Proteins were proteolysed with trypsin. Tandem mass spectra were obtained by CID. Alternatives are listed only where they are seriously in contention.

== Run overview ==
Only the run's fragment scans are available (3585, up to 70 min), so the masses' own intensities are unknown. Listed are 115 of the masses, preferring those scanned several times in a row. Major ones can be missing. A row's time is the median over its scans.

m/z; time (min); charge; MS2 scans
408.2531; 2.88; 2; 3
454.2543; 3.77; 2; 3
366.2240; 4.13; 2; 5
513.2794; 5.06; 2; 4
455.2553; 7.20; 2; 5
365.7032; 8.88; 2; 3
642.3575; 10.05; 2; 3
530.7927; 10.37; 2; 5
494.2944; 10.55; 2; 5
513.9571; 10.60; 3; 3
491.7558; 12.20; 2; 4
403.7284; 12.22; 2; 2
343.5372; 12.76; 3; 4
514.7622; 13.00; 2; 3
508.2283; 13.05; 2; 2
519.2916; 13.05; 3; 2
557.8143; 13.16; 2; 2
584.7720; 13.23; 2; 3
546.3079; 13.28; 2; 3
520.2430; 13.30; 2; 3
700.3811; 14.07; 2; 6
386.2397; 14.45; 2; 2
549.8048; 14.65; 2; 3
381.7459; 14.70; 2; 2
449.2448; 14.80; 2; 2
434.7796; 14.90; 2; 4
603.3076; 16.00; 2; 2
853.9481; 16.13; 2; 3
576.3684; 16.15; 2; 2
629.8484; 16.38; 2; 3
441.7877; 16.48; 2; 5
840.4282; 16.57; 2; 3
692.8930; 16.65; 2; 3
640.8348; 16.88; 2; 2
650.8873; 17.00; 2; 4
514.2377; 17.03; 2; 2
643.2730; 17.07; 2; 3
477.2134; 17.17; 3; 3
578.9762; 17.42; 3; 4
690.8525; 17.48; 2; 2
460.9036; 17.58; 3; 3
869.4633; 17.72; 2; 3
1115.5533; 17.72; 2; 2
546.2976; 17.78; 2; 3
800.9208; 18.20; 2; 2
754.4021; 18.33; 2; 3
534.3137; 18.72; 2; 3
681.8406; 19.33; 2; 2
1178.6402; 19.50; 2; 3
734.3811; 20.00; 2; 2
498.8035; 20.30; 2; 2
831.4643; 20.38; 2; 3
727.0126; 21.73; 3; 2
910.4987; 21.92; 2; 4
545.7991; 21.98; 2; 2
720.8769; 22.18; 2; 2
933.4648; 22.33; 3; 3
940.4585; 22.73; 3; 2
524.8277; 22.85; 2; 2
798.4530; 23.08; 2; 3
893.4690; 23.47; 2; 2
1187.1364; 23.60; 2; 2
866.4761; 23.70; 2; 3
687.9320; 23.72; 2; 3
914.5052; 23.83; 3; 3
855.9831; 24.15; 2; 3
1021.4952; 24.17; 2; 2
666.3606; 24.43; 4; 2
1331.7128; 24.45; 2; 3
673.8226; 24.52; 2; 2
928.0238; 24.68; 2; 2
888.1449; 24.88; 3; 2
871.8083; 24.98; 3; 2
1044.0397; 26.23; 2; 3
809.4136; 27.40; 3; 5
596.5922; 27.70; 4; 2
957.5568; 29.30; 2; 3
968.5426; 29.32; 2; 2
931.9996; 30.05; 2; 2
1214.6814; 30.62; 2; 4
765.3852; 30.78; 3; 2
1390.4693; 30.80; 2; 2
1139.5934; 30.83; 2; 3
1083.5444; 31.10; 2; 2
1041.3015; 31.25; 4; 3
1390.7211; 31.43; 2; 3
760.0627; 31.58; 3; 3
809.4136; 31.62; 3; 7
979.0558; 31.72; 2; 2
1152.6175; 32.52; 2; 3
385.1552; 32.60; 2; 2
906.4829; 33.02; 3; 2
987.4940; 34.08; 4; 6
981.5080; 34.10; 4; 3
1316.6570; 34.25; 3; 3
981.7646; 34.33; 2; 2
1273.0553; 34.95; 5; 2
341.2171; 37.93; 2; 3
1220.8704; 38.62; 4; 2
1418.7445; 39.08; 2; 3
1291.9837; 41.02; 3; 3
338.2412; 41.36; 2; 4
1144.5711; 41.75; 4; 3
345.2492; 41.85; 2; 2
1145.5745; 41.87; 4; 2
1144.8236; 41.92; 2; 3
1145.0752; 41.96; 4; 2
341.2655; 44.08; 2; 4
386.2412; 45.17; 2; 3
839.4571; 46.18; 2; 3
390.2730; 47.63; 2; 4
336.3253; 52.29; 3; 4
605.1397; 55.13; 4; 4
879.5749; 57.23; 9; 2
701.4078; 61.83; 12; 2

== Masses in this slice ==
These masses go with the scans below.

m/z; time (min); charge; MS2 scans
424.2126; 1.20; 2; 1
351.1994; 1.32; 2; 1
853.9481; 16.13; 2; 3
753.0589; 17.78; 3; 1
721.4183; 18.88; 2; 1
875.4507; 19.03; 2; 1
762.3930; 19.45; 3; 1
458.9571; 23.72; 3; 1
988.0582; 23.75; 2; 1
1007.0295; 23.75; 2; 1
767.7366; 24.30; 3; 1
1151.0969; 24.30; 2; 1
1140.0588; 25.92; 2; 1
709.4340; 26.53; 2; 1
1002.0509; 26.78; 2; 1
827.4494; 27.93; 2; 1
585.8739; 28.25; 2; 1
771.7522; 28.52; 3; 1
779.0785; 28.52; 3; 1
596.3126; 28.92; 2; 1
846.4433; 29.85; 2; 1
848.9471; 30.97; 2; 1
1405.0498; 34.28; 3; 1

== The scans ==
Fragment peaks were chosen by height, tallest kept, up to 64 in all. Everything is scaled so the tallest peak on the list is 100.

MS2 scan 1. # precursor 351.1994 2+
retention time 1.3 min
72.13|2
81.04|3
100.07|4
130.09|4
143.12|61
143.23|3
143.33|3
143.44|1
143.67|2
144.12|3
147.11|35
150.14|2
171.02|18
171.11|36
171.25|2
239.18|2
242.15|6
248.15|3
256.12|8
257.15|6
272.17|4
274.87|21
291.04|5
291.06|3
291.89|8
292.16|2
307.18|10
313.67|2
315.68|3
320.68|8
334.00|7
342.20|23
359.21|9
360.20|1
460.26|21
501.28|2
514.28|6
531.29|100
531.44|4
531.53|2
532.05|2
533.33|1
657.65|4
Top hit: AVATSPR
Match confidence: probable, 95%
Fragment assignments:
72.13|2 (n/a)
81.04|3 (n/a)
100.07|4 (n/a)
130.09|4 (n/a)
143.12|61 (a2+)
143.23|3 (n/a)
143.33|3 (n/a)
143.44|1 (n/a)
143.67|2 (n/a)
144.12|3 (n/a)
147.11|35 (n/a)
150.14|2 (n/a)
171.02|18 (n/a)
171.11|36 (b2+)
171.25|2 (n/a)
239.18|2 (n/a)
242.15|6 (b3+)
248.15|3 (n/a)
256.12|8 (n/a)
257.15|6 (y5-H2O++)
272.17|4 (y2+)
274.87|21 (n/a)
291.04|5 (n/a)
291.06|3 (n/a)
291.89|8 (n/a)
292.16|2 (n/a)
307.18|10 (n/a)
313.67|2 (n/a)
315.68|3 (y6++)
320.68|8 (n/a)
334.00|7 (n/a)
342.20|23 (precursor-H2O++)
359.21|9 (y3+)
360.20|1 (n/a)
460.26|21 (y4+)
501.28|2 (n/a)
514.28|6 (n/a)
531.29|100 (y5+)
531.44|4 (n/a)
531.53|2 (n/a)
532.05|2 (n/a)
533.33|1 (n/a)
657.65|4 (n/a)

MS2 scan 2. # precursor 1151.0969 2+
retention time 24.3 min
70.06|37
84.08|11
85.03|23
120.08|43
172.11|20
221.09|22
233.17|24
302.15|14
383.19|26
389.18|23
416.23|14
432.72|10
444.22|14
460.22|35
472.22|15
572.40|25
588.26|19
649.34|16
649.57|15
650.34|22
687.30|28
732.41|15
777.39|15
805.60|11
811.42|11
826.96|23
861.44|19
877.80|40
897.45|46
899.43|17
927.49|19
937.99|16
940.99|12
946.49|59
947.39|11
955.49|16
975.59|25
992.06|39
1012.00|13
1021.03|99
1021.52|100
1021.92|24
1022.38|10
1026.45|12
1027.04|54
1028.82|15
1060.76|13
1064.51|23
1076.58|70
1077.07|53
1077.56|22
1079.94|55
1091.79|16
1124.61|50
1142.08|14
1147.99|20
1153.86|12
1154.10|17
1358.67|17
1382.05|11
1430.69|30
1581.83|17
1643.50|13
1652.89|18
Top hit: FLPGYAAGASELPLKVHETAVM
Match confidence: confident, 99%
Fragment assignments:
70.06|37 (Imm-P)
84.08|11 (Imm-K-NH3)
85.03|23 (n/a)
120.08|43 (Imm-F)
172.11|20 (n/a)
221.09|22 (n/a)
233.17|24 (a2+)
302.15|14 (y3-H2O+)
383.19|26 (n/a)
389.18|23 (n/a)
416.23|14 (n/a)
432.72|10 (n/a)
444.22|14 (n/a)
460.22|35 (internal PGYAA)
472.22|15 (n/a)
572.40|25 (n/a)
588.26|19 (n/a)
649.34|16 (b6+)
649.57|15 (n/a)
650.34|22 (n/a)
687.30|28 (y6+)
732.41|15 (n/a)
777.39|15 (b8+)
805.60|11 (n/a)
811.42|11 (n/a)
826.96|23 (n/a)
861.44|19 (n/a)
877.80|40 (n/a)
897.45|46 (y8-NH3+)
899.43|17 (n/a)
927.49|19 (n/a)
937.99|16 (n/a)
940.99|12 (b18++)
946.49|59 (n/a)
947.39|11 (n/a)
955.49|16 (n/a)
975.59|25 (n/a)
992.06|39 (n/a)
1012.00|13 (n/a)
1021.03|99 (y20++)
1021.52|100 (n/a)
1021.92|24 (n/a)
1022.38|10 (n/a)
1026.45|12 (n/a)
1027.04|54 (b20++)
1028.82|15 (n/a)
1060.76|13 (n/a)
1064.51|23 (b11+)
1076.58|70 (b21++)
1077.07|53 (n/a)
1077.56|22 (y21++)
1079.94|55 (n/a)
1091.79|16 (n/a)
1124.61|50 (y10+)
1142.08|14 (precursor-H2O++)
1147.99|20 (n/a)
1153.86|12 (n/a)
1154.10|17 (n/a)
1358.67|17 (n/a)
1382.05|11 (n/a)
1430.69|30 (n/a)
1581.83|17 (y15+)
1643.50|13 (n/a)
1652.89|18 (y16+)

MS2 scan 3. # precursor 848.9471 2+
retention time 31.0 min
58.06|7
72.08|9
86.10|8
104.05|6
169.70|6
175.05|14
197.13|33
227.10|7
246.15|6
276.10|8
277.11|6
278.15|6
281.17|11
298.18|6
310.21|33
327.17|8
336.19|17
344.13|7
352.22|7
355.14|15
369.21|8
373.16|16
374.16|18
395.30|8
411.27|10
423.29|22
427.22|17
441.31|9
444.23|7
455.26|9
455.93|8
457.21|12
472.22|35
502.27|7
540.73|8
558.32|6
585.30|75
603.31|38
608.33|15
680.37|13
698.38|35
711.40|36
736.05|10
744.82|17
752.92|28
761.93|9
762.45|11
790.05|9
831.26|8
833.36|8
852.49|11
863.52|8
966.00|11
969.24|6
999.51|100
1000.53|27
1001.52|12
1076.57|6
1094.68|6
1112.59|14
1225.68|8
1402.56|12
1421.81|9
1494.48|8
Top hit: (+43.01)-MTPVLLPEAVPDIMK
Match confidence: probable, 85%
Fragment assignments:
58.06|7 (n/a)
72.08|9 (Imm-V)
86.10|8 (Imm-L/I)
104.05|6 (Imm-M)
169.70|6 (n/a)
175.05|14 (b1+)
197.13|33 (internal PV)
227.10|7 (internal PE)
246.15|6 (n/a)
276.10|8 (b2+)
277.11|6 (n/a)
278.15|6 (y2+)
281.17|11 (n/a)
298.18|6 (n/a)
310.21|33 (internal PVL)
327.17|8 (n/a)
336.19|17 (n/a)
344.13|7 (n/a)
352.22|7 (n/a)
355.14|15 (b3-H2O+)
369.21|8 (n/a)
373.16|16 (b3+)
374.16|18 (n/a)
395.30|8 (n/a)
411.27|10 (n/a)
423.29|22 (internal PVLL)
427.22|17 (n/a)
441.31|9 (n/a)
444.23|7 (n/a)
455.26|9 (n/a)
455.93|8 (n/a)
457.21|12 (internal PDIM)
472.22|35 (b4+)
502.27|7 (n/a)
540.73|8 (n/a)
558.32|6 (n/a)
585.30|75 (b5+)
603.31|38 (y5+)
608.33|15 (n/a)
680.37|13 (b6-H2O+)
698.38|35 (b6+)
711.40|36 (y13++)
736.05|10 (n/a)
744.82|17 (n/a)
752.92|28 (y14-H2O++)
761.93|9 (y14++)
762.45|11 (n/a)
790.05|9 (n/a)
831.26|8 (n/a)
833.36|8 (n/a)
852.49|11 (n/a)
863.52|8 (n/a)
966.00|11 (n/a)
969.24|6 (n/a)
999.51|100 (y9+)
1000.53|27 (n/a)
1001.52|12 (n/a)
1076.57|6 (b10-H2O+)
1094.68|6 (n/a)
1112.59|14 (y10+)
1225.68|8 (y11+)
1402.56|12 (n/a)
1421.81|9 (y13+)
1494.48|8 (n/a)

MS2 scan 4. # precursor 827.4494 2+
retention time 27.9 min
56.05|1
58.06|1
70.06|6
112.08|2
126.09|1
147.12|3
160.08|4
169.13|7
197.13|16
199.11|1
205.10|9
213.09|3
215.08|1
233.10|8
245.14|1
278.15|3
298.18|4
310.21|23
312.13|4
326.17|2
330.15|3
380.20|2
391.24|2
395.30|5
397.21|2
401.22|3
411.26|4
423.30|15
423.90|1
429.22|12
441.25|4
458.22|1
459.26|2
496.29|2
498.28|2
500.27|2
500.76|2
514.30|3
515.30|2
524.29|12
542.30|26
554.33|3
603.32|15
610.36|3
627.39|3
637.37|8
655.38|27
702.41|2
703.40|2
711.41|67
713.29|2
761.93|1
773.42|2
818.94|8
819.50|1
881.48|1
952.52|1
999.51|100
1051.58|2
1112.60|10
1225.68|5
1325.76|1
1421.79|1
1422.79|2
Compared with scan 3, this peptide measures about 43.00 Da lighter. Recurring here: scan 3's y2+, y5+, y9+, y10+, y11+, y13+, y13++ and y14++. Shifted by that mass: that scan's b2+ to 233.10, b5+ to 542.30, b6+ to 655.38.
Top hit: MTPVLLPEAVPDIMK
Match confidence: confident, 99%
Fragment assignments:
56.05|1 (n/a)
58.06|1 (n/a)
70.06|6 (Imm-P)
112.08|2 (n/a)
126.09|1 (n/a)
147.12|3 (y1+)
160.08|4 (n/a)
169.13|7 (internal PV-CO)
197.13|16 (internal PV)
199.11|1 (n/a)
205.10|9 (a2+)
213.09|3 (internal PD)
215.08|1 (b2-H2O+)
233.10|8 (b2+)
245.14|1 (n/a)
278.15|3 (y2+)
298.18|4 (internal TPV)
310.21|23 (internal PVL)
312.13|4 (b3-H2O+)
326.17|2 (n/a)
330.15|3 (b3+)
380.20|2 (n/a)
391.24|2 (y3+)
395.30|5 (n/a)
397.21|2 (internal PEAV)
401.22|3 (n/a)
411.26|4 (internal TPVL)
423.30|15 (internal PVLL)
423.90|1 (n/a)
429.22|12 (b4+)
441.25|4 (n/a)
458.22|1 (n/a)
459.26|2 (n/a)
496.29|2 (n/a)
498.28|2 (n/a)
500.27|2 (n/a)
500.76|2 (n/a)
514.30|3 (a5+)
515.30|2 (n/a)
524.29|12 (b5-H2O+)
542.30|26 (b5+)
554.33|3 (n/a)
603.32|15 (y5+)
610.36|3 (n/a)
627.39|3 (a6+)
637.37|8 (b6-H2O+)
655.38|27 (b6+)
702.41|2 (y13-H2O++)
703.40|2 (n/a)
711.41|67 (y13++)
713.29|2 (n/a)
761.93|1 (y14++)
773.42|2 (y7+)
818.94|8 (precursor-NH3++)
819.50|1 (n/a)
881.48|1 (b8+)
952.52|1 (b9+)
999.51|100 (y9+)
1051.58|2 (b10+)
1112.60|10 (y10+)
1225.68|5 (y11+)
1325.76|1 (n/a)
1421.79|1 (y13+)
1422.79|2 (n/a)

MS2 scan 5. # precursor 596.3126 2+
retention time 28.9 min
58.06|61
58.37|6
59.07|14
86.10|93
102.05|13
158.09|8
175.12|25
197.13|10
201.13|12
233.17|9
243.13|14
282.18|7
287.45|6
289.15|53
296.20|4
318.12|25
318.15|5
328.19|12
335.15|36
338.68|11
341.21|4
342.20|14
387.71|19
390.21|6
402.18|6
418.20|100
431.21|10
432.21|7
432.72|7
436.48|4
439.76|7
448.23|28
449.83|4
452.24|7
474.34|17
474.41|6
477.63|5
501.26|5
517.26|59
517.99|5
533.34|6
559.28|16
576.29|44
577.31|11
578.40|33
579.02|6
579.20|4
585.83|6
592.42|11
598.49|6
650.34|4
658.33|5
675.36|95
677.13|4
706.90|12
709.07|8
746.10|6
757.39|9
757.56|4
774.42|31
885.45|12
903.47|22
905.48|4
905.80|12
Top hit: (+27.99)-FLEVVQLC(+57.02)R
Match confidence: probable, 85%
Fragment assignments:
58.06|61 (n/a)
58.37|6 (n/a)
59.07|14 (n/a)
86.10|93 (Imm-L/I)
102.05|13 (Imm-E)
158.09|8 (y1-NH3+)
175.12|25 (y1+)
197.13|10 (n/a)
201.13|12 (n/a)
233.17|9 (n/a)
243.13|14 (internal LE)
282.18|7 (n/a)
287.45|6 (n/a)
289.15|53 (b2+)
296.20|4 (n/a)
318.12|25 (y2-NH3+)
318.15|5 (n/a)
328.19|12 (internal EVV)
335.15|36 (y2+)
338.68|11 (n/a)
341.21|4 (n/a)
342.20|14 (internal LEV)
387.71|19 (y6++)
390.21|6 (a3+)
402.18|6 (internal QLC(+57.02))
418.20|100 (b3+)
431.21|10 (y3-NH3+)
432.21|7 (n/a)
432.72|7 (n/a)
436.48|4 (n/a)
439.76|7 (n/a)
448.23|28 (y3+)
449.83|4 (n/a)
452.24|7 (y7++)
474.34|17 (n/a)
474.41|6 (n/a)
477.63|5 (n/a)
501.26|5 (n/a)
517.26|59 (b4+)
517.99|5 (n/a)
533.34|6 (n/a)
559.28|16 (n/a)
576.29|44 (y4+)
577.31|11 (n/a)
578.40|33 (n/a)
579.02|6 (n/a)
579.20|4 (n/a)
585.83|6 (n/a)
592.42|11 (n/a)
598.49|6 (n/a)
650.34|4 (n/a)
658.33|5 (y5-NH3+)
675.36|95 (y5+)
677.13|4 (n/a)
706.90|12 (n/a)
709.07|8 (n/a)
746.10|6 (n/a)
757.39|9 (y6-NH3+)
757.56|4 (n/a)
774.42|31 (y6+)
885.45|12 (y7-H2O+)
903.47|22 (y7+)
905.48|4 (n/a)
905.80|12 (n/a)

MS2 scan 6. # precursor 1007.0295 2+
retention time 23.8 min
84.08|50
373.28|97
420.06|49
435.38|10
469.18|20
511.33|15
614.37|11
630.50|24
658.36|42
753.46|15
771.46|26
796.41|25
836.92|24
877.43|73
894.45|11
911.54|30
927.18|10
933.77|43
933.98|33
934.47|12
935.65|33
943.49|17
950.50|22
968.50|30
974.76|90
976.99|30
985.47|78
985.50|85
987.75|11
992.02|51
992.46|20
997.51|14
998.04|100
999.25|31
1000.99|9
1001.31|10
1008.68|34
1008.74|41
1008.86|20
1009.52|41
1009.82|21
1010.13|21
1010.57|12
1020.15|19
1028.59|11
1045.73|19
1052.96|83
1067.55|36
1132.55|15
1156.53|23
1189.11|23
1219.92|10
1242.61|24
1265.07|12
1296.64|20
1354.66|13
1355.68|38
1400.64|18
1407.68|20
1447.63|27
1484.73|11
Top hit: LSSKLEISGLPENAYLLK and a calcium ion in place of two protons (+37.947 Da), position not fixed by the fragments
Match confidence: possible, 40%
Fragment assignments:
84.08|50 (Imm-K-NH3)
373.28|97 (y3+)
420.06|49 (n/a)
435.38|10 (n/a)
469.18|20 (n/a)
511.33|15 (b5-H2O+)
614.37|11 (n/a)
630.50|24 (n/a)
658.36|42 (n/a)
753.46|15 (n/a)
771.46|26 (b7+)
796.41|25 (n/a)
836.92|24 (n/a)
877.43|73 (n/a)
894.45|11 (n/a)
911.54|30 (n/a)
927.18|10 (n/a)
933.77|43 (n/a)
933.98|33 (b17++)
934.47|12 (n/a)
935.65|33 (n/a)
943.49|17 (n/a)
950.50|22 (y17++)
968.50|30 (n/a)
974.76|90 (n/a)
976.99|30 (n/a)
985.47|78 (y8+)
985.50|85 (n/a)
987.75|11 (n/a)
992.02|51 (n/a)
992.46|20 (n/a)
997.51|14 (n/a)
998.04|100 (n/a)
999.25|31 (n/a)
1000.99|9 (n/a)
1001.31|10 (n/a)
1008.68|34 (n/a)
1008.74|41 (n/a)
1008.86|20 (n/a)
1009.52|41 (n/a)
1009.82|21 (n/a)
1010.13|21 (n/a)
1010.57|12 (n/a)
1020.15|19 (n/a)
1028.59|11 (b10+)
1045.73|19 (n/a)
1052.96|83 (n/a)
1067.55|36 (n/a)
1132.55|15 (n/a)
1156.53|23 (n/a)
1189.11|23 (n/a)
1219.92|10 (n/a)
1242.61|24 (y11+)
1265.07|12 (n/a)
1296.64|20 (n/a)
1354.66|13 (n/a)
1355.68|38 (y12+)
1400.64|18 (n/a)
1407.68|20 (n/a)
1447.63|27 (n/a)
1484.73|11 (y13+)

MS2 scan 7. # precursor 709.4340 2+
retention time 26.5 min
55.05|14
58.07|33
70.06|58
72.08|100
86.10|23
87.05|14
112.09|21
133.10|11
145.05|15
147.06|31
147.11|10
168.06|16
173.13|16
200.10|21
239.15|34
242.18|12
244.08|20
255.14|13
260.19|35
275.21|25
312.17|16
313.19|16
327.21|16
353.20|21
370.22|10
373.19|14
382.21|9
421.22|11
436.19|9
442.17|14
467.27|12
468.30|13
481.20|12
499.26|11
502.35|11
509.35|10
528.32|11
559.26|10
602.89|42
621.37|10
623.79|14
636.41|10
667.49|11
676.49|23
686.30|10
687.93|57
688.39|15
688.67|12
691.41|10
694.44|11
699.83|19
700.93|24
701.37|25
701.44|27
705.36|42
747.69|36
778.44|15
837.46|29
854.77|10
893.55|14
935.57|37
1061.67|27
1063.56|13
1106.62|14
Top hit: (+43.01)-AVRLPLSLPVGPR
Match confidence: unlikely, 25%
Fragment assignments:
55.05|14 (n/a)
58.07|33 (n/a)
70.06|58 (Imm-P)
72.08|100 (Imm-V)
86.10|23 (Imm-L/I)
87.05|14 (a1+)
112.09|21 (Imm-R-NH3)
133.10|11 (n/a)
145.05|15 (n/a)
147.06|31 (n/a)
147.11|10 (n/a)
168.06|16 (n/a)
173.13|16 (n/a)
200.10|21 (n/a)
239.15|34 (n/a)
242.18|12 (n/a)
244.08|20 (n/a)
255.14|13 (n/a)
260.19|35 (n/a)
275.21|25 (n/a)
312.17|16 (y3-NH3+)
313.19|16 (n/a)
327.21|16 (n/a)
353.20|21 (b3-NH3+)
370.22|10 (b3+)
373.19|14 (n/a)
382.21|9 (n/a)
421.22|11 (n/a)
436.19|9 (n/a)
442.17|14 (n/a)
467.27|12 (n/a)
468.30|13 (n/a)
481.20|12 (n/a)
499.26|11 (n/a)
502.35|11 (n/a)
509.35|10 (n/a)
528.32|11 (n/a)
559.26|10 (n/a)
602.89|42 (y11++)
621.37|10 (y6-NH3+)
623.79|14 (n/a)
636.41|10 (n/a)
667.49|11 (n/a)
676.49|23 (n/a)
686.30|10 (n/a)
687.93|57 (n/a)
688.39|15 (n/a)
688.67|12 (n/a)
691.41|10 (n/a)
694.44|11 (n/a)
699.83|19 (n/a)
700.93|24 (precursor-NH3++)
701.37|25 (n/a)
701.44|27 (precursor-NH3++ 13C)
705.36|42 (n/a)
747.69|36 (n/a)
778.44|15 (n/a)
837.46|29 (n/a)
854.77|10 (n/a)
893.55|14 (b8+)
935.57|37 (y9+)
1061.67|27 (n/a)
1063.56|13 (n/a)
1106.62|14 (n/a)

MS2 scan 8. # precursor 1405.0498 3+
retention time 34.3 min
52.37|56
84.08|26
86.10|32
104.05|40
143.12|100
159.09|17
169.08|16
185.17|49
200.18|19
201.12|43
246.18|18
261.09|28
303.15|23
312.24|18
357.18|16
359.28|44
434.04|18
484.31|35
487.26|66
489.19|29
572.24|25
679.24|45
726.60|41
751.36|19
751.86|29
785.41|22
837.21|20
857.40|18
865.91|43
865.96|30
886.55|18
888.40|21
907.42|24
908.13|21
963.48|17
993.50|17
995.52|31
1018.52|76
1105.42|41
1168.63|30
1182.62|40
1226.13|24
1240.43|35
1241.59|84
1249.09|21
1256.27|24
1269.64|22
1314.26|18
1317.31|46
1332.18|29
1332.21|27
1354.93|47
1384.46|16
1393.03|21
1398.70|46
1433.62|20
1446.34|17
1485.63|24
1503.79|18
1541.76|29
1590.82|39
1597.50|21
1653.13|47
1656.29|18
Top hit: MERQELTNWEIAQTVLVALHSSSPTQEVMEEATLIVK isolated at M+2
Match confidence: possible, 40%
Fragment assignments:
52.37|56 (n/a)
84.08|26 (Imm-K-NH3)
86.10|32 (Imm-L/I)
104.05|40 (Imm-M)
143.12|100 (n/a)
159.09|17 (n/a)
169.08|16 (n/a)
185.17|49 (n/a)
200.18|19 (n/a)
201.12|43 (n/a)
246.18|18 (n/a)
261.09|28 (b2+)
303.15|23 (n/a)
312.24|18 (n/a)
357.18|16 (n/a)
359.28|44 (n/a)
434.04|18 (n/a)
484.31|35 (n/a)
487.26|66 (n/a)
489.19|29 (n/a)
572.24|25 (n/a)
679.24|45 (n/a)
726.60|41 (n/a)
751.36|19 (b12++)
751.86|29 (b12++ 13C)
785.41|22 (y14-H2O++)
837.21|20 (n/a)
857.40|18 (b14-NH3++)
865.91|43 (b14++)
865.96|30 (n/a)
886.55|18 (n/a)
888.40|21 (n/a)
907.42|24 (n/a)
908.13|21 (n/a)
963.48|17 (b16-NH3++)
993.50|17 (y18++)
995.52|31 (n/a)
1018.52|76 (n/a)
1105.42|41 (n/a)
1168.63|30 (n/a)
1182.62|40 (y22-H2O++)
1226.13|24 (n/a)
1240.43|35 (n/a)
1241.59|84 (n/a)
1249.09|21 (n/a)
1256.27|24 (n/a)
1269.64|22 (n/a)
1314.26|18 (n/a)
1317.31|46 (n/a)
1332.18|29 (n/a)
1332.21|27 (n/a)
1354.93|47 (n/a)
1384.46|16 (n/a)
1393.03|21 (n/a)
1398.70|46 (precursor-NH3+++)
1433.62|20 (n/a)
1446.34|17 (n/a)
1485.63|24 (n/a)
1503.79|18 (y28-NH3++)
1541.76|29 (n/a)
1590.82|39 (n/a)
1597.50|21 (n/a)
1653.13|47 (n/a)
1656.29|18 (n/a)

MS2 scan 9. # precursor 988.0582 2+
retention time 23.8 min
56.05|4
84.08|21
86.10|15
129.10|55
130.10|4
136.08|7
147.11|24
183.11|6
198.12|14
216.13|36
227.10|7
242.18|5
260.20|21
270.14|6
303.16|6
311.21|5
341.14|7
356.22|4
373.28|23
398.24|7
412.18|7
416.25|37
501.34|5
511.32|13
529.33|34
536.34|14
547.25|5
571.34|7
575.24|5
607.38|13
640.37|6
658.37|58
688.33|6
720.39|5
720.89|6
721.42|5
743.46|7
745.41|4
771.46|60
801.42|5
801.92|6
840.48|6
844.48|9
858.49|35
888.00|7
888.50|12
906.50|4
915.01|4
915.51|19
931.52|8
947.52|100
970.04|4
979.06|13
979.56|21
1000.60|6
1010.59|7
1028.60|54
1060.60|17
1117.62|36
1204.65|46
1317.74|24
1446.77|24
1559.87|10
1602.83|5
Top hit: LSSKLEISGLPENAYLLK
Match confidence: confident, 99%
Fragment assignments:
56.05|4 (n/a)
84.08|21 (Imm-K-NH3)
86.10|15 (Imm-L/I)
129.10|55 (y1-H2O+)
130.10|4 (y1-H2O+ 13C)
136.08|7 (Imm-Y)
147.11|24 (y1+)
183.11|6 (b2-H2O+)
198.12|14 (internal SK-H2O)
216.13|36 (internal SK)
227.10|7 (internal PE)
242.18|5 (y2-H2O+)
260.20|21 (y2+)
270.14|6 (b3-H2O+)
303.16|6 (internal SSK)
311.21|5 (n/a)
341.14|7 (internal PEN)
356.22|4 (n/a)
373.28|23 (y3+)
398.24|7 (b4-H2O+)
412.18|7 (internal PENA)
416.25|37 (b4+)
501.34|5 (a5+)
511.32|13 (b5-H2O+)
529.33|34 (b5+)
536.34|14 (y4+)
547.25|5 (n/a)
571.34|7 (n/a)
575.24|5 (internal PENAY)
607.38|13 (y5+)
640.37|6 (b6-H2O+)
658.37|58 (b6+)
688.33|6 (internal PENAYL)
720.39|5 (b14++)
720.89|6 (b14++ 13C)
721.42|5 (y6+)
743.46|7 (a7+)
745.41|4 (n/a)
771.46|60 (b7+)
801.42|5 (n/a)
801.92|6 (b15++)
840.48|6 (b8-H2O+)
844.48|9 (y15++)
858.49|35 (b8+)
888.00|7 (y16++)
888.50|12 (y16++ 13C)
906.50|4 (b17-NH3++)
915.01|4 (b17++)
915.51|19 (b9+)
931.52|8 (y17++)
947.52|100 (y8+)
970.04|4 (n/a)
979.06|13 (precursor-H2O++)
979.56|21 (precursor-H2O++ 13C)
1000.60|6 (a10+)
1010.59|7 (b10-H2O+)
1028.60|54 (b10+)
1060.60|17 (y9+)
1117.62|36 (y10+)
1204.65|46 (y11+)
1317.74|24 (y12+)
1446.77|24 (y13+)
1559.87|10 (y14+)
1602.83|5 (b15+)

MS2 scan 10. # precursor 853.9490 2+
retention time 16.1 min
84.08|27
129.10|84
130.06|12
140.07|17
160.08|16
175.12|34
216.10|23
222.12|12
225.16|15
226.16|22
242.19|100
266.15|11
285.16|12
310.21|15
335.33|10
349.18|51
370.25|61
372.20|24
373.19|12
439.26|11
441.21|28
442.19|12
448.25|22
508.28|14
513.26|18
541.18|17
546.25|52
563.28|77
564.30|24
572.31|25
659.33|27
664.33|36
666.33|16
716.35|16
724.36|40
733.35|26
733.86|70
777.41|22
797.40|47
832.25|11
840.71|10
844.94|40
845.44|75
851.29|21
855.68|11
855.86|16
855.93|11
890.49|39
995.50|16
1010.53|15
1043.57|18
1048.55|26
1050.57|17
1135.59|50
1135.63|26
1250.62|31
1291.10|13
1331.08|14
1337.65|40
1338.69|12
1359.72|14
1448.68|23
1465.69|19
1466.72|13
Top hit: LKQSDSGTLITDVSSR
Match confidence: confident, 99%
Fragment assignments:
84.08|27 (Imm-K-NH3)
129.10|84 (n/a)
130.06|12 (n/a)
140.07|17 (n/a)
160.08|16 (n/a)
175.12|34 (y1+)
216.10|23 (internal QS)
222.12|12 (n/a)
225.16|15 (b2-NH3+)
226.16|22 (n/a)
242.19|100 (b2+)
266.15|11 (n/a)
285.16|12 (n/a)
310.21|15 (n/a)
335.33|10 (n/a)
349.18|51 (y3+)
370.25|61 (b3+)
372.20|24 (n/a)
373.19|12 (n/a)
439.26|11 (b4-H2O+)
441.21|28 (n/a)
442.19|12 (n/a)
448.25|22 (y4+)
508.28|14 (n/a)
513.26|18 (n/a)
541.18|17 (n/a)
546.25|52 (y5-NH3+)
563.28|77 (y5+)
564.30|24 (b11-NH3++)
572.31|25 (b5+)
659.33|27 (b6+)
664.33|36 (y6+)
666.33|16 (n/a)
716.35|16 (b7+)
724.36|40 (y14-H2O++)
733.35|26 (y14++)
733.86|70 (n/a)
777.41|22 (y7+)
797.40|47 (y15++)
832.25|11 (n/a)
840.71|10 (n/a)
844.94|40 (precursor-H2O++)
845.44|75 (precursor-NH3++)
851.29|21 (n/a)
855.68|11 (n/a)
855.86|16 (n/a)
855.93|11 (n/a)
890.49|39 (y8+)
995.50|16 (n/a)
1010.53|15 (n/a)
1043.57|18 (b10+)
1048.55|26 (y10+)
1050.57|17 (n/a)
1135.59|50 (y11+)
1135.63|26 (n/a)
1250.62|31 (y12+)
1291.10|13 (n/a)
1331.08|14 (n/a)
1337.65|40 (y13+)
1338.69|12 (n/a)
1359.72|14 (n/a)
1448.68|23 (y14-NH3+)
1465.69|19 (y14+)
1466.72|13 (n/a)

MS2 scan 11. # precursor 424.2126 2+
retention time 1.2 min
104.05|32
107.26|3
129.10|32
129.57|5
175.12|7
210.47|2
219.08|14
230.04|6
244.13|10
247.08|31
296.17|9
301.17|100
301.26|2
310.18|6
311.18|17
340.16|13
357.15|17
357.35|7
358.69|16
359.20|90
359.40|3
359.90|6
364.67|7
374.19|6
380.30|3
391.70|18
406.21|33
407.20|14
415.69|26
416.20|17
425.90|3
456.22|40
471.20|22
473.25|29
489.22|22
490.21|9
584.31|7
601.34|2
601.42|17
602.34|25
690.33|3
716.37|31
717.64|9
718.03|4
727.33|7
Top hit: MSRNPSR
Match confidence: probable, 90%
Fragment assignments:
104.05|32 (Imm-M)
107.26|3 (n/a)
129.10|32 (n/a)
129.57|5 (n/a)
175.12|7 (y1+)
210.47|2 (n/a)
219.08|14 (b2+)
230.04|6 (n/a)
244.13|10 (n/a)
247.08|31 (n/a)
296.17|9 (n/a)
301.17|100 (n/a)
301.26|2 (n/a)
310.18|6 (n/a)
311.18|17 (n/a)
340.16|13 (n/a)
357.15|17 (n/a)
357.35|7 (n/a)
358.69|16 (y6++)
359.20|90 (y3+)
359.40|3 (n/a)
359.90|6 (n/a)
364.67|7 (n/a)
374.19|6 (n/a)
380.30|3 (n/a)
391.70|18 (n/a)
406.21|33 (n/a)
407.20|14 (n/a)
415.69|26 (n/a)
416.20|17 (n/a)
425.90|3 (n/a)
456.22|40 (y4-NH3+)
471.20|22 (n/a)
473.25|29 (y4+)
489.22|22 (b4+)
490.21|9 (n/a)
584.31|7 (n/a)
601.34|2 (n/a)
601.42|17 (n/a)
602.34|25 (n/a)
690.33|3 (n/a)
716.37|31 (n/a)
717.64|9 (n/a)
718.03|4 (n/a)
727.33|7 (n/a)

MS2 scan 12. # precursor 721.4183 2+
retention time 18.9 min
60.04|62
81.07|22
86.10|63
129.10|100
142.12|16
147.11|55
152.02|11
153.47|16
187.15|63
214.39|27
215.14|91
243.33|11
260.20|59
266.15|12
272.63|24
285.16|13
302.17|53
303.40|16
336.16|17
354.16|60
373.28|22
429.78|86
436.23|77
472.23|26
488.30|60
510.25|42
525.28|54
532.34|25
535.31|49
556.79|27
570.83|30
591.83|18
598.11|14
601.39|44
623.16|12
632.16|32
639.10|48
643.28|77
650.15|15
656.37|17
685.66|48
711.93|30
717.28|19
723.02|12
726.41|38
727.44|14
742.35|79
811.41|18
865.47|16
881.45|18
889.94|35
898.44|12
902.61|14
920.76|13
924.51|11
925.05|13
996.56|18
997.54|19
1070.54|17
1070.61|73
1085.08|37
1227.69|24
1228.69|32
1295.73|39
Top hit: TLSAPQKDIDILK
Match confidence: confident, 99%
Fragment assignments:
60.04|62 (n/a)
81.07|22 (n/a)
86.10|63 (Imm-L/I)
129.10|100 (y1-H2O+)
142.12|16 (n/a)
147.11|55 (y1+)
152.02|11 (n/a)
153.47|16 (n/a)
187.15|63 (a2+)
214.39|27 (n/a)
215.14|91 (b2+)
243.33|11 (n/a)
260.20|59 (y2+)
266.15|12 (n/a)
272.63|24 (n/a)
285.16|13 (n/a)
302.17|53 (b3+)
303.40|16 (n/a)
336.16|17 (n/a)
354.16|60 (n/a)
373.28|22 (y3+)
429.78|86 (n/a)
436.23|77 (n/a)
472.23|26 (n/a)
488.30|60 (y4+)
510.25|42 (n/a)
525.28|54 (n/a)
532.34|25 (n/a)
535.31|49 (y9++)
556.79|27 (n/a)
570.83|30 (y10++)
591.83|18 (b11++)
598.11|14 (n/a)
601.39|44 (y5+)
623.16|12 (n/a)
632.16|32 (n/a)
639.10|48 (n/a)
643.28|77 (n/a)
650.15|15 (n/a)
656.37|17 (n/a)
685.66|48 (n/a)
711.93|30 (n/a)
717.28|19 (n/a)
723.02|12 (n/a)
726.41|38 (b7+)
727.44|14 (n/a)
742.35|79 (n/a)
811.41|18 (n/a)
865.47|16 (n/a)
881.45|18 (n/a)
889.94|35 (n/a)
898.44|12 (n/a)
902.61|14 (n/a)
920.76|13 (n/a)
924.51|11 (n/a)
925.05|13 (n/a)
996.56|18 (n/a)
997.54|19 (n/a)
1070.54|17 (n/a)
1070.61|73 (n/a)
1085.08|37 (n/a)
1227.69|24 (y11+)
1228.69|32 (y11+ 13C)
1295.73|39 (b12+)

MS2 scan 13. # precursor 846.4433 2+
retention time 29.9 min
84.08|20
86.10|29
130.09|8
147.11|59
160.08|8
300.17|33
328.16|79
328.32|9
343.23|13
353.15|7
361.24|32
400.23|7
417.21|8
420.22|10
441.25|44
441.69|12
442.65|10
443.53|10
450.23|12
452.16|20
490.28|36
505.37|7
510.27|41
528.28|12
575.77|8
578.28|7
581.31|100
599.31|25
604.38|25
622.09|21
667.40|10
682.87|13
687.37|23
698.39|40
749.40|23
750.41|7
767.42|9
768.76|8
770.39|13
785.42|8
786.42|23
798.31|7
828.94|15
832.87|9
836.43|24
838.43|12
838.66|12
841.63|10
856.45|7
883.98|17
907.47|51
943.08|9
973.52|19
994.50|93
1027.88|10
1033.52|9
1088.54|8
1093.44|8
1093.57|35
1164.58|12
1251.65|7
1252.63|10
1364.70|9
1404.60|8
Top hit: (+27.99)-WLLSAVSASGTTETLK
Match confidence: probable, 90%
Fragment assignments:
84.08|20 (Imm-K-NH3)
86.10|29 (Imm-L/I)
130.09|8 (y1-NH3+)
147.11|59 (y1+)
160.08|8 (n/a)
300.17|33 (a2+)
328.16|79 (b2+)
328.32|9 (n/a)
343.23|13 (y3-H2O+)
353.15|7 (n/a)
361.24|32 (y3+)
400.23|7 (n/a)
417.21|8 (n/a)
420.22|10 (n/a)
441.25|44 (b3+)
441.69|12 (n/a)
442.65|10 (n/a)
443.53|10 (n/a)
450.23|12 (n/a)
452.16|20 (n/a)
490.28|36 (y4+)
505.37|7 (n/a)
510.27|41 (b4-H2O+)
528.28|12 (b4+)
575.77|8 (n/a)
578.28|7 (n/a)
581.31|100 (b5-H2O+)
599.31|25 (b5+)
604.38|25 (n/a)
622.09|21 (n/a)
667.40|10 (n/a)
682.87|13 (y14++)
687.37|23 (n/a)
698.39|40 (b6+)
749.40|23 (y7+)
750.41|7 (n/a)
767.42|9 (b7-H2O+)
768.76|8 (n/a)
770.39|13 (n/a)
785.42|8 (b7+)
786.42|23 (n/a)
798.31|7 (n/a)
828.94|15 (n/a)
832.87|9 (n/a)
836.43|24 (y8+)
838.43|12 (b8-H2O+)
838.66|12 (n/a)
841.63|10 (n/a)
856.45|7 (b8+)
883.98|17 (n/a)
907.47|51 (y9+)
943.08|9 (n/a)
973.52|19 (n/a)
994.50|93 (y10+)
1027.88|10 (n/a)
1033.52|9 (n/a)
1088.54|8 (n/a)
1093.44|8 (n/a)
1093.57|35 (y11+)
1164.58|12 (n/a)
1251.65|7 (y13+)
1252.63|10 (n/a)
1364.70|9 (y14+)
1404.60|8 (n/a)

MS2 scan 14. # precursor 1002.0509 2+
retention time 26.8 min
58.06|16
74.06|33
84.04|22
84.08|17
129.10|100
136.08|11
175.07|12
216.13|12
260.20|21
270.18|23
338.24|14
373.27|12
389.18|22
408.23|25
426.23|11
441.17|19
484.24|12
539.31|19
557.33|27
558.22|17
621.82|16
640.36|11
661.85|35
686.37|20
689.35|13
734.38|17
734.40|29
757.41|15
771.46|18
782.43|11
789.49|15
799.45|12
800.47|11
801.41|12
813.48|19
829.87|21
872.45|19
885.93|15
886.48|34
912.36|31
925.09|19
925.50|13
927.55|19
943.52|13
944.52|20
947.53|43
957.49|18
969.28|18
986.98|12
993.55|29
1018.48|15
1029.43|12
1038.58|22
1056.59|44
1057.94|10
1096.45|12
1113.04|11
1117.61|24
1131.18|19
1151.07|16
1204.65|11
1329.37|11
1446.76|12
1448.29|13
Compared with scan 9, this peptide measures about 27.99 Da heavier. Shared peaks include scan 9's y2+, y3+, y8+, y10+, y11+ and y13+. Shifted by that mass: scan 9's b5+ to 557.33, b6+ to 686.37, b7+ to 799.45, b8+ to 886.48, b10+ to 1056.59.
Top hit: (+27.99)-LSSKLEISGLPENAYLLK
Match confidence: probable, 85%
Fragment assignments:
58.06|16 (n/a)
74.06|33 (n/a)
84.04|22 (Imm-E-H2O)
84.08|17 (Imm-K-NH3)
129.10|100 (y1-H2O+)
136.08|11 (Imm-Y)
175.07|12 (n/a)
216.13|12 (n/a)
260.20|21 (y2+)
270.18|23 (n/a)
338.24|14 (n/a)
373.27|12 (y3+)
389.18|22 (n/a)
408.23|25 (n/a)
426.23|11 (b4-H2O+)
441.17|19 (n/a)
484.24|12 (n/a)
539.31|19 (b5-H2O+)
557.33|27 (b5+)
558.22|17 (n/a)
621.82|16 (n/a)
640.36|11 (n/a)
661.85|35 (n/a)
686.37|20 (b6+)
689.35|13 (n/a)
734.38|17 (b14++)
734.40|29 (n/a)
757.41|15 (n/a)
771.46|18 (n/a)
782.43|11 (b7-NH3+)
789.49|15 (n/a)
799.45|12 (b7+)
800.47|11 (n/a)
801.41|12 (n/a)
813.48|19 (n/a)
829.87|21 (n/a)
872.45|19 (b16++)
885.93|15 (n/a)
886.48|34 (b8+)
912.36|31 (n/a)
925.09|19 (n/a)
925.50|13 (b9-H2O+)
927.55|19 (n/a)
943.52|13 (b9+)
944.52|20 (n/a)
947.53|43 (y8+)
957.49|18 (n/a)
969.28|18 (n/a)
986.98|12 (n/a)
993.55|29 (precursor-NH3++)
1018.48|15 (n/a)
1029.43|12 (n/a)
1038.58|22 (b10-H2O+)
1056.59|44 (b10+)
1057.94|10 (n/a)
1096.45|12 (n/a)
1113.04|11 (n/a)
1117.61|24 (y10+)
1131.18|19 (n/a)
1151.07|16 (n/a)
1204.65|11 (y11+)
1329.37|11 (n/a)
1446.76|12 (y13+)
1448.29|13 (n/a)

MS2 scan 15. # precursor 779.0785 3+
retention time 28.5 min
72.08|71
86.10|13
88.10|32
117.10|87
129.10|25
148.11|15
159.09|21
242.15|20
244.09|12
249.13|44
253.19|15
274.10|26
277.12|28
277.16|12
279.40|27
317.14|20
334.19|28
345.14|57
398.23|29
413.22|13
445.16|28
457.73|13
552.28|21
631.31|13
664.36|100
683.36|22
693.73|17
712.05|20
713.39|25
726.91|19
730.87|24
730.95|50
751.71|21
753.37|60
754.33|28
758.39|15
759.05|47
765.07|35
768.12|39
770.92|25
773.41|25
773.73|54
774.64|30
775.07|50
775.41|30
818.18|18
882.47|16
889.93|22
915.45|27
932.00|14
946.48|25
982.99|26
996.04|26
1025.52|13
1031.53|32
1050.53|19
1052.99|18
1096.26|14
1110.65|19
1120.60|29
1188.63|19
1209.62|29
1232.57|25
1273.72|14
Top hit: unidentified

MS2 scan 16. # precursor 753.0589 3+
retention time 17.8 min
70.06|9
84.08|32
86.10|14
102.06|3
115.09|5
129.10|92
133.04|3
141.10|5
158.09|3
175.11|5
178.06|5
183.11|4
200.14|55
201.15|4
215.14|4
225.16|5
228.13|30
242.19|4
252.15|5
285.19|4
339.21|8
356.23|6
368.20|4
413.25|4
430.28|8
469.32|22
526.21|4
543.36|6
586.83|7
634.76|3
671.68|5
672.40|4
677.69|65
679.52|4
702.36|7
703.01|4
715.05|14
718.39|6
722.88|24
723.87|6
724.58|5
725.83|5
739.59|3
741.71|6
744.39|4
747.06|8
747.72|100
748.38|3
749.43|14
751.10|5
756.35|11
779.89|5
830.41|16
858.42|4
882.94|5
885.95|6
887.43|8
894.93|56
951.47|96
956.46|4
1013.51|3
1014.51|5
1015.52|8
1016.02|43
Top hit: NLKIETNPC(+57.02)REETEIVVGR
Match confidence: confident, 99%
Fragment assignments:
70.06|9 (Imm-P)
84.08|32 (Imm-K-NH3)
86.10|14 (Imm-L/I)
102.06|3 (Imm-E)
115.09|5 (n/a)
129.10|92 (n/a)
133.04|3 (Imm-C(cam))
141.10|5 (n/a)
158.09|3 (y1-NH3+)
175.11|5 (n/a)
178.06|5 (n/a)
183.11|4 (n/a)
200.14|55 (a2+)
201.15|4 (n/a)
215.14|4 (n/a)
225.16|5 (n/a)
228.13|30 (b2+)
242.19|4 (n/a)
252.15|5 (n/a)
285.19|4 (n/a)
339.21|8 (b3-NH3+)
356.23|6 (b3+)
368.20|4 (n/a)
413.25|4 (y4-NH3+)
430.28|8 (y4+)
469.32|22 (b4+)
526.21|4 (n/a)
543.36|6 (y5+)
586.83|7 (n/a)
634.76|3 (n/a)
671.68|5 (n/a)
672.40|4 (y6+)
677.69|65 (n/a)
679.52|4 (n/a)
702.36|7 (n/a)
703.01|4 (n/a)
715.05|14 (n/a)
718.39|6 (n/a)
722.88|24 (n/a)
723.87|6 (n/a)
724.58|5 (n/a)
725.83|5 (n/a)
739.59|3 (n/a)
741.71|6 (n/a)
744.39|4 (n/a)
747.06|8 (precursor-H2O+++)
747.72|100 (n/a)
748.38|3 (n/a)
749.43|14 (n/a)
751.10|5 (n/a)
756.35|11 (n/a)
779.89|5 (y13++)
830.41|16 (y14++)
858.42|4 (n/a)
882.94|5 (n/a)
885.95|6 (n/a)
887.43|8 (n/a)
894.93|56 (y15++)
951.47|96 (y16++)
956.46|4 (n/a)
1013.51|3 (b17++)
1014.51|5 (y9-NH3+)
1015.52|8 (y17++)
1016.02|43 (n/a)

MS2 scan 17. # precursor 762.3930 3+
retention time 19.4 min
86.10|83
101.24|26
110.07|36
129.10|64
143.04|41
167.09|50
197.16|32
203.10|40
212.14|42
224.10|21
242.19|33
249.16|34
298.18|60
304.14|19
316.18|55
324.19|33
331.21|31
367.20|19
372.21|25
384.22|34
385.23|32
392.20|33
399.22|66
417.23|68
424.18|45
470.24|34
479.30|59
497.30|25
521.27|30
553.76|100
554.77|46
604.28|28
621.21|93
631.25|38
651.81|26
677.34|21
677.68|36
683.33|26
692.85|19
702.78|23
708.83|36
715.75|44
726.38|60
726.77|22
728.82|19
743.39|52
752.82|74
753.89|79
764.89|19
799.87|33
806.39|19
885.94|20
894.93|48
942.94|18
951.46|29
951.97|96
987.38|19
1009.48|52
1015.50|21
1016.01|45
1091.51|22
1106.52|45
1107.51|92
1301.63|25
Top hit: unidentified

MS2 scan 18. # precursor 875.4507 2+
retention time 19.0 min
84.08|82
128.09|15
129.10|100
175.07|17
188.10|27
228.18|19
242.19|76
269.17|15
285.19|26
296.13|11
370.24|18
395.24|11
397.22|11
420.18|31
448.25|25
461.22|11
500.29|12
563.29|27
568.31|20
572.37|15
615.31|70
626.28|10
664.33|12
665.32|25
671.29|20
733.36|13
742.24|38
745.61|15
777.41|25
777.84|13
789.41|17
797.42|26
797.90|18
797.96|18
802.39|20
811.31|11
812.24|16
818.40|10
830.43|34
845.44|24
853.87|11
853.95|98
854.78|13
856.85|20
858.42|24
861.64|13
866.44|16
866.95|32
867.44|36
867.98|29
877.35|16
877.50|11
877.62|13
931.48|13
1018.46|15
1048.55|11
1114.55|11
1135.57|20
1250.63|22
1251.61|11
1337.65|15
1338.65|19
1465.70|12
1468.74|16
Compared with scan 10, this peptide measures about 43.00 Da heavier. The peaks in common include scan 10's y7+, y10+, y11+, y12+, y13+, y14+, y14++ and y15++. Shifted by that mass: that scan's b2+ to 285.19, b5+ to 615.31.
Top hit: (+43.01)-LKQSDSGTLITDVSSR
Match confidence: likely, 75%
Fragment assignments:
84.08|82 (Imm-K-NH3)
128.09|15 (n/a)
129.10|100 (a1+)
175.07|17 (n/a)
188.10|27 (n/a)
228.18|19 (n/a)
242.19|76 (n/a)
269.17|15 (n/a)
285.19|26 (b2+)
296.13|11 (n/a)
370.24|18 (n/a)
395.24|11 (b3-H2O+)
397.22|11 (n/a)
420.18|31 (n/a)
448.25|25 (y4+)
461.22|11 (n/a)
500.29|12 (b4+)
563.29|27 (y5+)
568.31|20 (y11++)
572.37|15 (n/a)
615.31|70 (b5+)
626.28|10 (n/a)
664.33|12 (y6+)
665.32|25 (n/a)
671.29|20 (n/a)
733.36|13 (y14++)
742.24|38 (n/a)
745.61|15 (n/a)
777.41|25 (y7+)
777.84|13 (n/a)
789.41|17 (n/a)
797.42|26 (y15++)
797.90|18 (n/a)
797.96|18 (n/a)
802.39|20 (n/a)
811.31|11 (n/a)
812.24|16 (n/a)
818.40|10 (n/a)
830.43|34 (n/a)
845.44|24 (n/a)
853.87|11 (n/a)
853.95|98 (n/a)
854.78|13 (n/a)
856.85|20 (n/a)
858.42|24 (n/a)
861.64|13 (n/a)
866.44|16 (precursor-H2O++)
866.95|32 (precursor-NH3++)
867.44|36 (n/a)
867.98|29 (n/a)
877.35|16 (n/a)
877.50|11 (n/a)
877.62|13 (n/a)
931.48|13 (n/a)
1018.46|15 (n/a)
1048.55|11 (y10+)
1114.55|11 (n/a)
1135.57|20 (y11+)
1250.63|22 (y12+)
1251.61|11 (n/a)
1337.65|15 (y13+)
1338.65|19 (y13+ 13C)
1465.70|12 (y14+)
1468.74|16 (n/a)

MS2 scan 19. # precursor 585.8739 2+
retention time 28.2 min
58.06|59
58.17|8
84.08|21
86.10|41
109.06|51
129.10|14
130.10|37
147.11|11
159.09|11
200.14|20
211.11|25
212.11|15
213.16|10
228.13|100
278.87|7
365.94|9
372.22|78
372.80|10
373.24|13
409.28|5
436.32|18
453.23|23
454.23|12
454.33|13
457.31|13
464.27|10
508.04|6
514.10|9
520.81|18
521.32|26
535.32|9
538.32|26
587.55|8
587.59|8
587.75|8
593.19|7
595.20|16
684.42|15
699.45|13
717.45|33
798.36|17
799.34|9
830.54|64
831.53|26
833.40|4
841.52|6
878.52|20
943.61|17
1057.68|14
Top hit: LNILELSLKK
Match confidence: confident, 99%
Fragment assignments:
58.06|59 (n/a)
58.17|8 (n/a)
84.08|21 (Imm-K-NH3)
86.10|41 (Imm-L/I)
109.06|51 (n/a)
129.10|14 (n/a)
130.10|37 (n/a)
147.11|11 (y1+)
159.09|11 (n/a)
200.14|20 (a2+)
211.11|25 (b2-NH3+)
212.11|15 (n/a)
213.16|10 (n/a)
228.13|100 (b2+)
278.87|7 (n/a)
365.94|9 (n/a)
372.22|78 (n/a)
372.80|10 (n/a)
373.24|13 (n/a)
409.28|5 (n/a)
436.32|18 (n/a)
453.23|23 (n/a)
454.23|12 (n/a)
454.33|13 (n/a)
457.31|13 (y4-H2O+)
464.27|10 (n/a)
508.04|6 (n/a)
514.10|9 (n/a)
520.81|18 (y9-NH3++)
521.32|26 (n/a)
535.32|9 (n/a)
538.32|26 (n/a)
587.55|8 (n/a)
587.59|8 (n/a)
587.75|8 (n/a)
593.19|7 (n/a)
595.20|16 (n/a)
684.42|15 (n/a)
699.45|13 (y6-H2O+)
717.45|33 (y6+)
798.36|17 (n/a)
799.34|9 (n/a)
830.54|64 (y7+)
831.53|26 (n/a)
833.40|4 (n/a)
841.52|6 (n/a)
878.52|20 (b8-H2O+)
943.61|17 (y8+)
1057.68|14 (y9+)

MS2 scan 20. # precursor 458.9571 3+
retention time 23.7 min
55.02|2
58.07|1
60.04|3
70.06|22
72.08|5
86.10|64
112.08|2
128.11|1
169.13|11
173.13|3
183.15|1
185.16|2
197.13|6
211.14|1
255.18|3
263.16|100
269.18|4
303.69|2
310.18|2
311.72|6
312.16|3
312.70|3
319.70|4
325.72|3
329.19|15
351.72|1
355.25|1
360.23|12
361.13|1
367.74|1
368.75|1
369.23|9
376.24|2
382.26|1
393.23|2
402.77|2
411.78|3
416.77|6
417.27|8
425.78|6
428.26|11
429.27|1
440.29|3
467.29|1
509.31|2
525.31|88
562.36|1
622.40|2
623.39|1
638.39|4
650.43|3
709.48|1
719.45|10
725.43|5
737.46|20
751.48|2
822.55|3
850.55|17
Top hit: AVRLPLSLPVGPR
Match confidence: confident, 99%
Fragment assignments:
55.02|2 (n/a)
58.07|1 (n/a)
60.04|3 (Imm-S)
70.06|22 (Imm-P)
72.08|5 (Imm-V)
86.10|64 (Imm-L/I)
112.08|2 (n/a)
128.11|1 (n/a)
169.13|11 (internal PV-CO)
173.13|3 (n/a)
183.15|1 (internal LP-CO)
185.16|2 (n/a)
197.13|6 (internal PV)
211.14|1 (internal LP)
255.18|3 (n/a)
263.16|100 (y5++)
269.18|4 (b5++)
303.69|2 (n/a)
310.18|2 (b3-NH3+)
311.72|6 (n/a)
312.16|3 (y3-NH3+)
312.70|3 (n/a)
319.70|4 (y6++)
325.72|3 (b6++)
329.19|15 (y3+)
351.72|1 (n/a)
355.25|1 (n/a)
360.23|12 (b7-H2O++)
361.13|1 (n/a)
367.74|1 (n/a)
368.75|1 (n/a)
369.23|9 (b7++)
376.24|2 (n/a)
382.26|1 (n/a)
393.23|2 (n/a)
402.77|2 (n/a)
411.78|3 (n/a)
416.77|6 (b8-H2O++)
417.27|8 (n/a)
425.78|6 (b8++)
428.26|11 (y4+)
429.27|1 (n/a)
440.29|3 (b4+)
467.29|1 (n/a)
509.31|2 (n/a)
525.31|88 (y5+)
562.36|1 (n/a)
622.40|2 (n/a)
623.39|1 (n/a)
638.39|4 (y6+)
650.43|3 (b6+)
709.48|1 (n/a)
719.45|10 (b7-H2O+)
725.43|5 (y7+)
737.46|20 (b7+)
751.48|2 (n/a)
822.55|3 (a8+)
850.55|17 (b8+)

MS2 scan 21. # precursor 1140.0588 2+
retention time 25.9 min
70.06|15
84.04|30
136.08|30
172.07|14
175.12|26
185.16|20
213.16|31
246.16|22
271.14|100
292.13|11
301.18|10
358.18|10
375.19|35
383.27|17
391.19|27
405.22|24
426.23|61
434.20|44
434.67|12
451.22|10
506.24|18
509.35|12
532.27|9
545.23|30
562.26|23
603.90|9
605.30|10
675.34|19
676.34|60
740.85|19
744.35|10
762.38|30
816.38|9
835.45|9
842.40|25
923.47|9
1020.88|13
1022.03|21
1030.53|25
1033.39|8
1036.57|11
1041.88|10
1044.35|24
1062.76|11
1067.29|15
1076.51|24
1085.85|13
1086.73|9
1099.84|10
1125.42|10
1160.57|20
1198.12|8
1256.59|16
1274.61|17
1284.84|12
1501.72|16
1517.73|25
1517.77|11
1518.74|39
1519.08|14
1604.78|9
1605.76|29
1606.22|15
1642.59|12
Top hit: (+43.01)-QVYQISPFNEPTGVAVMEAR
Match confidence: probable, 90%
Fragment assignments:
70.06|15 (Imm-P)
84.04|30 (Imm-E-H2O)
136.08|30 (Imm-Y)
172.07|14 (b1+)
175.12|26 (y1+)
185.16|20 (n/a)
213.16|31 (n/a)
246.16|22 (y2+)
271.14|100 (b2+)
292.13|11 (internal YQ)
301.18|10 (n/a)
358.18|10 (n/a)
375.19|35 (y3+)
383.27|17 (n/a)
391.19|27 (internal VYQ)
405.22|24 (internal YQI)
426.23|61 (n/a)
434.20|44 (b3+)
434.67|12 (n/a)
451.22|10 (n/a)
506.24|18 (y4+)
509.35|12 (n/a)
532.27|9 (n/a)
545.23|30 (b4-NH3+)
562.26|23 (b4+)
603.90|9 (n/a)
605.30|10 (y5+)
675.34|19 (b5+)
676.34|60 (y6+)
740.85|19 (n/a)
744.35|10 (b6-H2O+)
762.38|30 (b6+)
816.38|9 (n/a)
835.45|9 (n/a)
842.40|25 (b7-NH3+)
923.47|9 (y17++)
1020.88|13 (n/a)
1022.03|21 (n/a)
1030.53|25 (y10+)
1033.39|8 (n/a)
1036.57|11 (n/a)
1041.88|10 (n/a)
1044.35|24 (n/a)
1062.76|11 (n/a)
1067.29|15 (n/a)
1076.51|24 (n/a)
1085.85|13 (n/a)
1086.73|9 (n/a)
1099.84|10 (n/a)
1125.42|10 (n/a)
1160.57|20 (n/a)
1198.12|8 (n/a)
1256.59|16 (y12-NH3+)
1274.61|17 (n/a)
1284.84|12 (n/a)
1501.72|16 (n/a)
1517.73|25 (y14+)
1517.77|11 (n/a)
1518.74|39 (y14+ 13C)
1519.08|14 (n/a)
1604.78|9 (y15+)
1605.76|29 (n/a)
1606.22|15 (n/a)
1642.59|12 (n/a)

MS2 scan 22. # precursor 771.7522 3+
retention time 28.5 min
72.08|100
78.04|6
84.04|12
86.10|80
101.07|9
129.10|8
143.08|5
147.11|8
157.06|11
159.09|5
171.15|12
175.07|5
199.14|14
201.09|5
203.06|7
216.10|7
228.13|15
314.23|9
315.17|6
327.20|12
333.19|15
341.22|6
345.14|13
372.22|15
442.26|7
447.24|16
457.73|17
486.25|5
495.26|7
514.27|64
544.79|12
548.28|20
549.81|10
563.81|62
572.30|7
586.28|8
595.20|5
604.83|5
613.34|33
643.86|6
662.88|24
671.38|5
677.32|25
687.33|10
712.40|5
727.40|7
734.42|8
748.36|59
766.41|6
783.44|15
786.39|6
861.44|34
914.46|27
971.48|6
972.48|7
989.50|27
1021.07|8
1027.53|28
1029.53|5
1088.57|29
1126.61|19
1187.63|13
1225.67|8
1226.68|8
Top hit: SDAAKVDVQLVVVQLAETNWK
Match confidence: confident, 99%
Fragment assignments:
72.08|100 (Imm-V)
78.04|6 (n/a)
84.04|12 (Imm-E-H2O)
86.10|80 (Imm-L/I)
101.07|9 (Imm-Q)
129.10|8 (y1-H2O+)
143.08|5 (internal AA)
147.11|8 (y1+)
157.06|11 (n/a)
159.09|5 (Imm-W)
171.15|12 (internal VV-CO)
175.07|5 (a2+)
199.14|14 (internal VV)
201.09|5 (internal AE)
203.06|7 (b2+)
216.10|7 (internal TN)
228.13|15 (internal VQ)
314.23|9 (n/a)
315.17|6 (n/a)
327.20|12 (internal VVQ)
333.19|15 (y2+)
341.22|6 (internal VQL)
345.14|13 (b4+)
372.22|15 (n/a)
442.26|7 (internal KVDV)
447.24|16 (y3+)
457.73|17 (b9++)
486.25|5 (y8-H2O++)
495.26|7 (y8++)
514.27|64 (b10++)
544.79|12 (y9++)
548.28|20 (y4+)
549.81|10 (n/a)
563.81|62 (b11++)
572.30|7 (b6+)
586.28|8 (n/a)
595.20|5 (n/a)
604.83|5 (b12-NH3++)
613.34|33 (b12++)
643.86|6 (y11++)
662.88|24 (b13++)
671.38|5 (n/a)
677.32|25 (y5+)
687.33|10 (b7+)
712.40|5 (n/a)
727.40|7 (n/a)
734.42|8 (n/a)
748.36|59 (y6+)
766.41|6 (n/a)
783.44|15 (b15++)
786.39|6 (b8+)
861.44|34 (y7+)
914.46|27 (b9+)
971.48|6 (y8-H2O+)
972.48|7 (y8-NH3+)
989.50|27 (y8+)
1021.07|8 (n/a)
1027.53|28 (b10+)
1029.53|5 (n/a)
1088.57|29 (y9+)
1126.61|19 (b11+)
1187.63|13 (y10+)
1225.67|8 (b12+)
1226.68|8 (b12+ 13C)

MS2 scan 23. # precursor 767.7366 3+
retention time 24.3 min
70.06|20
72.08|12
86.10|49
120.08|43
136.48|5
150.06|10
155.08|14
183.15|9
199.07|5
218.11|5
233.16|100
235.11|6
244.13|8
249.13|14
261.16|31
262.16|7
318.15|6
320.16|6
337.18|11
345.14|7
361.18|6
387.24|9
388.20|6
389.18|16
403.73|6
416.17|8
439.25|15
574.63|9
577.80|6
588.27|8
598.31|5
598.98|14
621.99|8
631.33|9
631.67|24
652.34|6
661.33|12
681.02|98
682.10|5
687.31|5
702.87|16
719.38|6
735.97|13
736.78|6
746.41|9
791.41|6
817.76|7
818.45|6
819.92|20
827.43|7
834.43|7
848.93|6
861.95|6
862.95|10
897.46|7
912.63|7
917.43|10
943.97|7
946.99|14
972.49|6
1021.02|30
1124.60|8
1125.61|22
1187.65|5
The same neutral mass as scan 2, in a different charge state and at about the same time. Shared peaks include scan 2's y6+, y10+ and y20++.
Top hit: FLPGYAAGASELPLKVHETAVM
Match confidence: probable, 90%
Fragment assignments:
70.06|20 (Imm-P)
72.08|12 (Imm-V)
86.10|49 (Imm-L/I)
120.08|43 (Imm-F)
136.48|5 (n/a)
150.06|10 (y1+)
155.08|14 (internal PG)
183.15|9 (n/a)
199.07|5 (n/a)
218.11|5 (n/a)
233.16|100 (a2+)
235.11|6 (n/a)
244.13|8 (n/a)
249.13|14 (y2+)
261.16|31 (b2+)
262.16|7 (n/a)
318.15|6 (n/a)
320.16|6 (y3+)
337.18|11 (n/a)
345.14|7 (n/a)
361.18|6 (n/a)
387.24|9 (n/a)
388.20|6 (n/a)
389.18|16 (internal PGYA)
403.73|6 (n/a)
416.17|8 (n/a)
439.25|15 (n/a)
574.63|9 (n/a)
577.80|6 (n/a)
588.27|8 (n/a)
598.31|5 (n/a)
598.98|14 (n/a)
621.99|8 (n/a)
631.33|9 (b6-H2O+)
631.67|24 (n/a)
652.34|6 (n/a)
661.33|12 (n/a)
681.02|98 (y20+++)
682.10|5 (n/a)
687.31|5 (y6+)
702.87|16 (n/a)
719.38|6 (n/a)
735.97|13 (n/a)
736.78|6 (n/a)
746.41|9 (n/a)
791.41|6 (y15++)
817.76|7 (n/a)
818.45|6 (n/a)
819.92|20 (n/a)
827.43|7 (n/a)
834.43|7 (n/a)
848.93|6 (n/a)
861.95|6 (n/a)
862.95|10 (n/a)
897.46|7 (y8-NH3+)
912.63|7 (n/a)
917.43|10 (b10-H2O+)
943.97|7 (y18++)
946.99|14 (n/a)
972.49|6 (y19++)
1021.02|30 (y20++)
1124.60|8 (y10+)
1125.61|22 (n/a)
1187.65|5 (n/a)

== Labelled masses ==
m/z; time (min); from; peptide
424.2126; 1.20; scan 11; MSRNPSR
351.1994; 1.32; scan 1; AVATSPR
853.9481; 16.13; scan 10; LKQSDSGTLITDVSSR
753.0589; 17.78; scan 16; NLKIETNPC(+57.02)REETEIVVGR
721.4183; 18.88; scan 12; TLSAPQKDIDILK
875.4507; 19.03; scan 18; (+43.01)-LKQSDSGTLITDVSSR (uncertain)
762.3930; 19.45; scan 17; unassigned
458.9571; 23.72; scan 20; AVRLPLSLPVGPR
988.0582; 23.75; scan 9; LSSKLEISGLPENAYLLK
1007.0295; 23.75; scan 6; LSSKLEISGLPENAYLLK with a calcium ion in place of two protons (+37.947 Da) (unlocalised) (only a guess)
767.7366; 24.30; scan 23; FLPGYAAGASELPLKVHETAVM
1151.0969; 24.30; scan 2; FLPGYAAGASELPLKVHETAVM
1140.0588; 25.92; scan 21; (+43.01)-QVYQISPFNEPTGVAVMEAR
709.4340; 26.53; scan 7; (+43.01)-AVRLPLSLPVGPR (only a guess)
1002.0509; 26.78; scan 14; (+27.99)-LSSKLEISGLPENAYLLK
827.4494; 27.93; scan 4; MTPVLLPEAVPDIMK
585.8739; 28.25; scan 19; LNILELSLKK
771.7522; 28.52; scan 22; SDAAKVDVQLVVVQLAETNWK
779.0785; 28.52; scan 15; unassigned
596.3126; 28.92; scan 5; (+27.99)-FLEVVQLC(+57.02)R
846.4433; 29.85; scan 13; (+27.99)-WLLSAVSASGTTETLK
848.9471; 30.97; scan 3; (+43.01)-MTPVLLPEAVPDIMK
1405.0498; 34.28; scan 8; MERQELTNWEIAQTVLVALHSSSPTQEVMEEATLIVK isolated at M+2 (only a guess)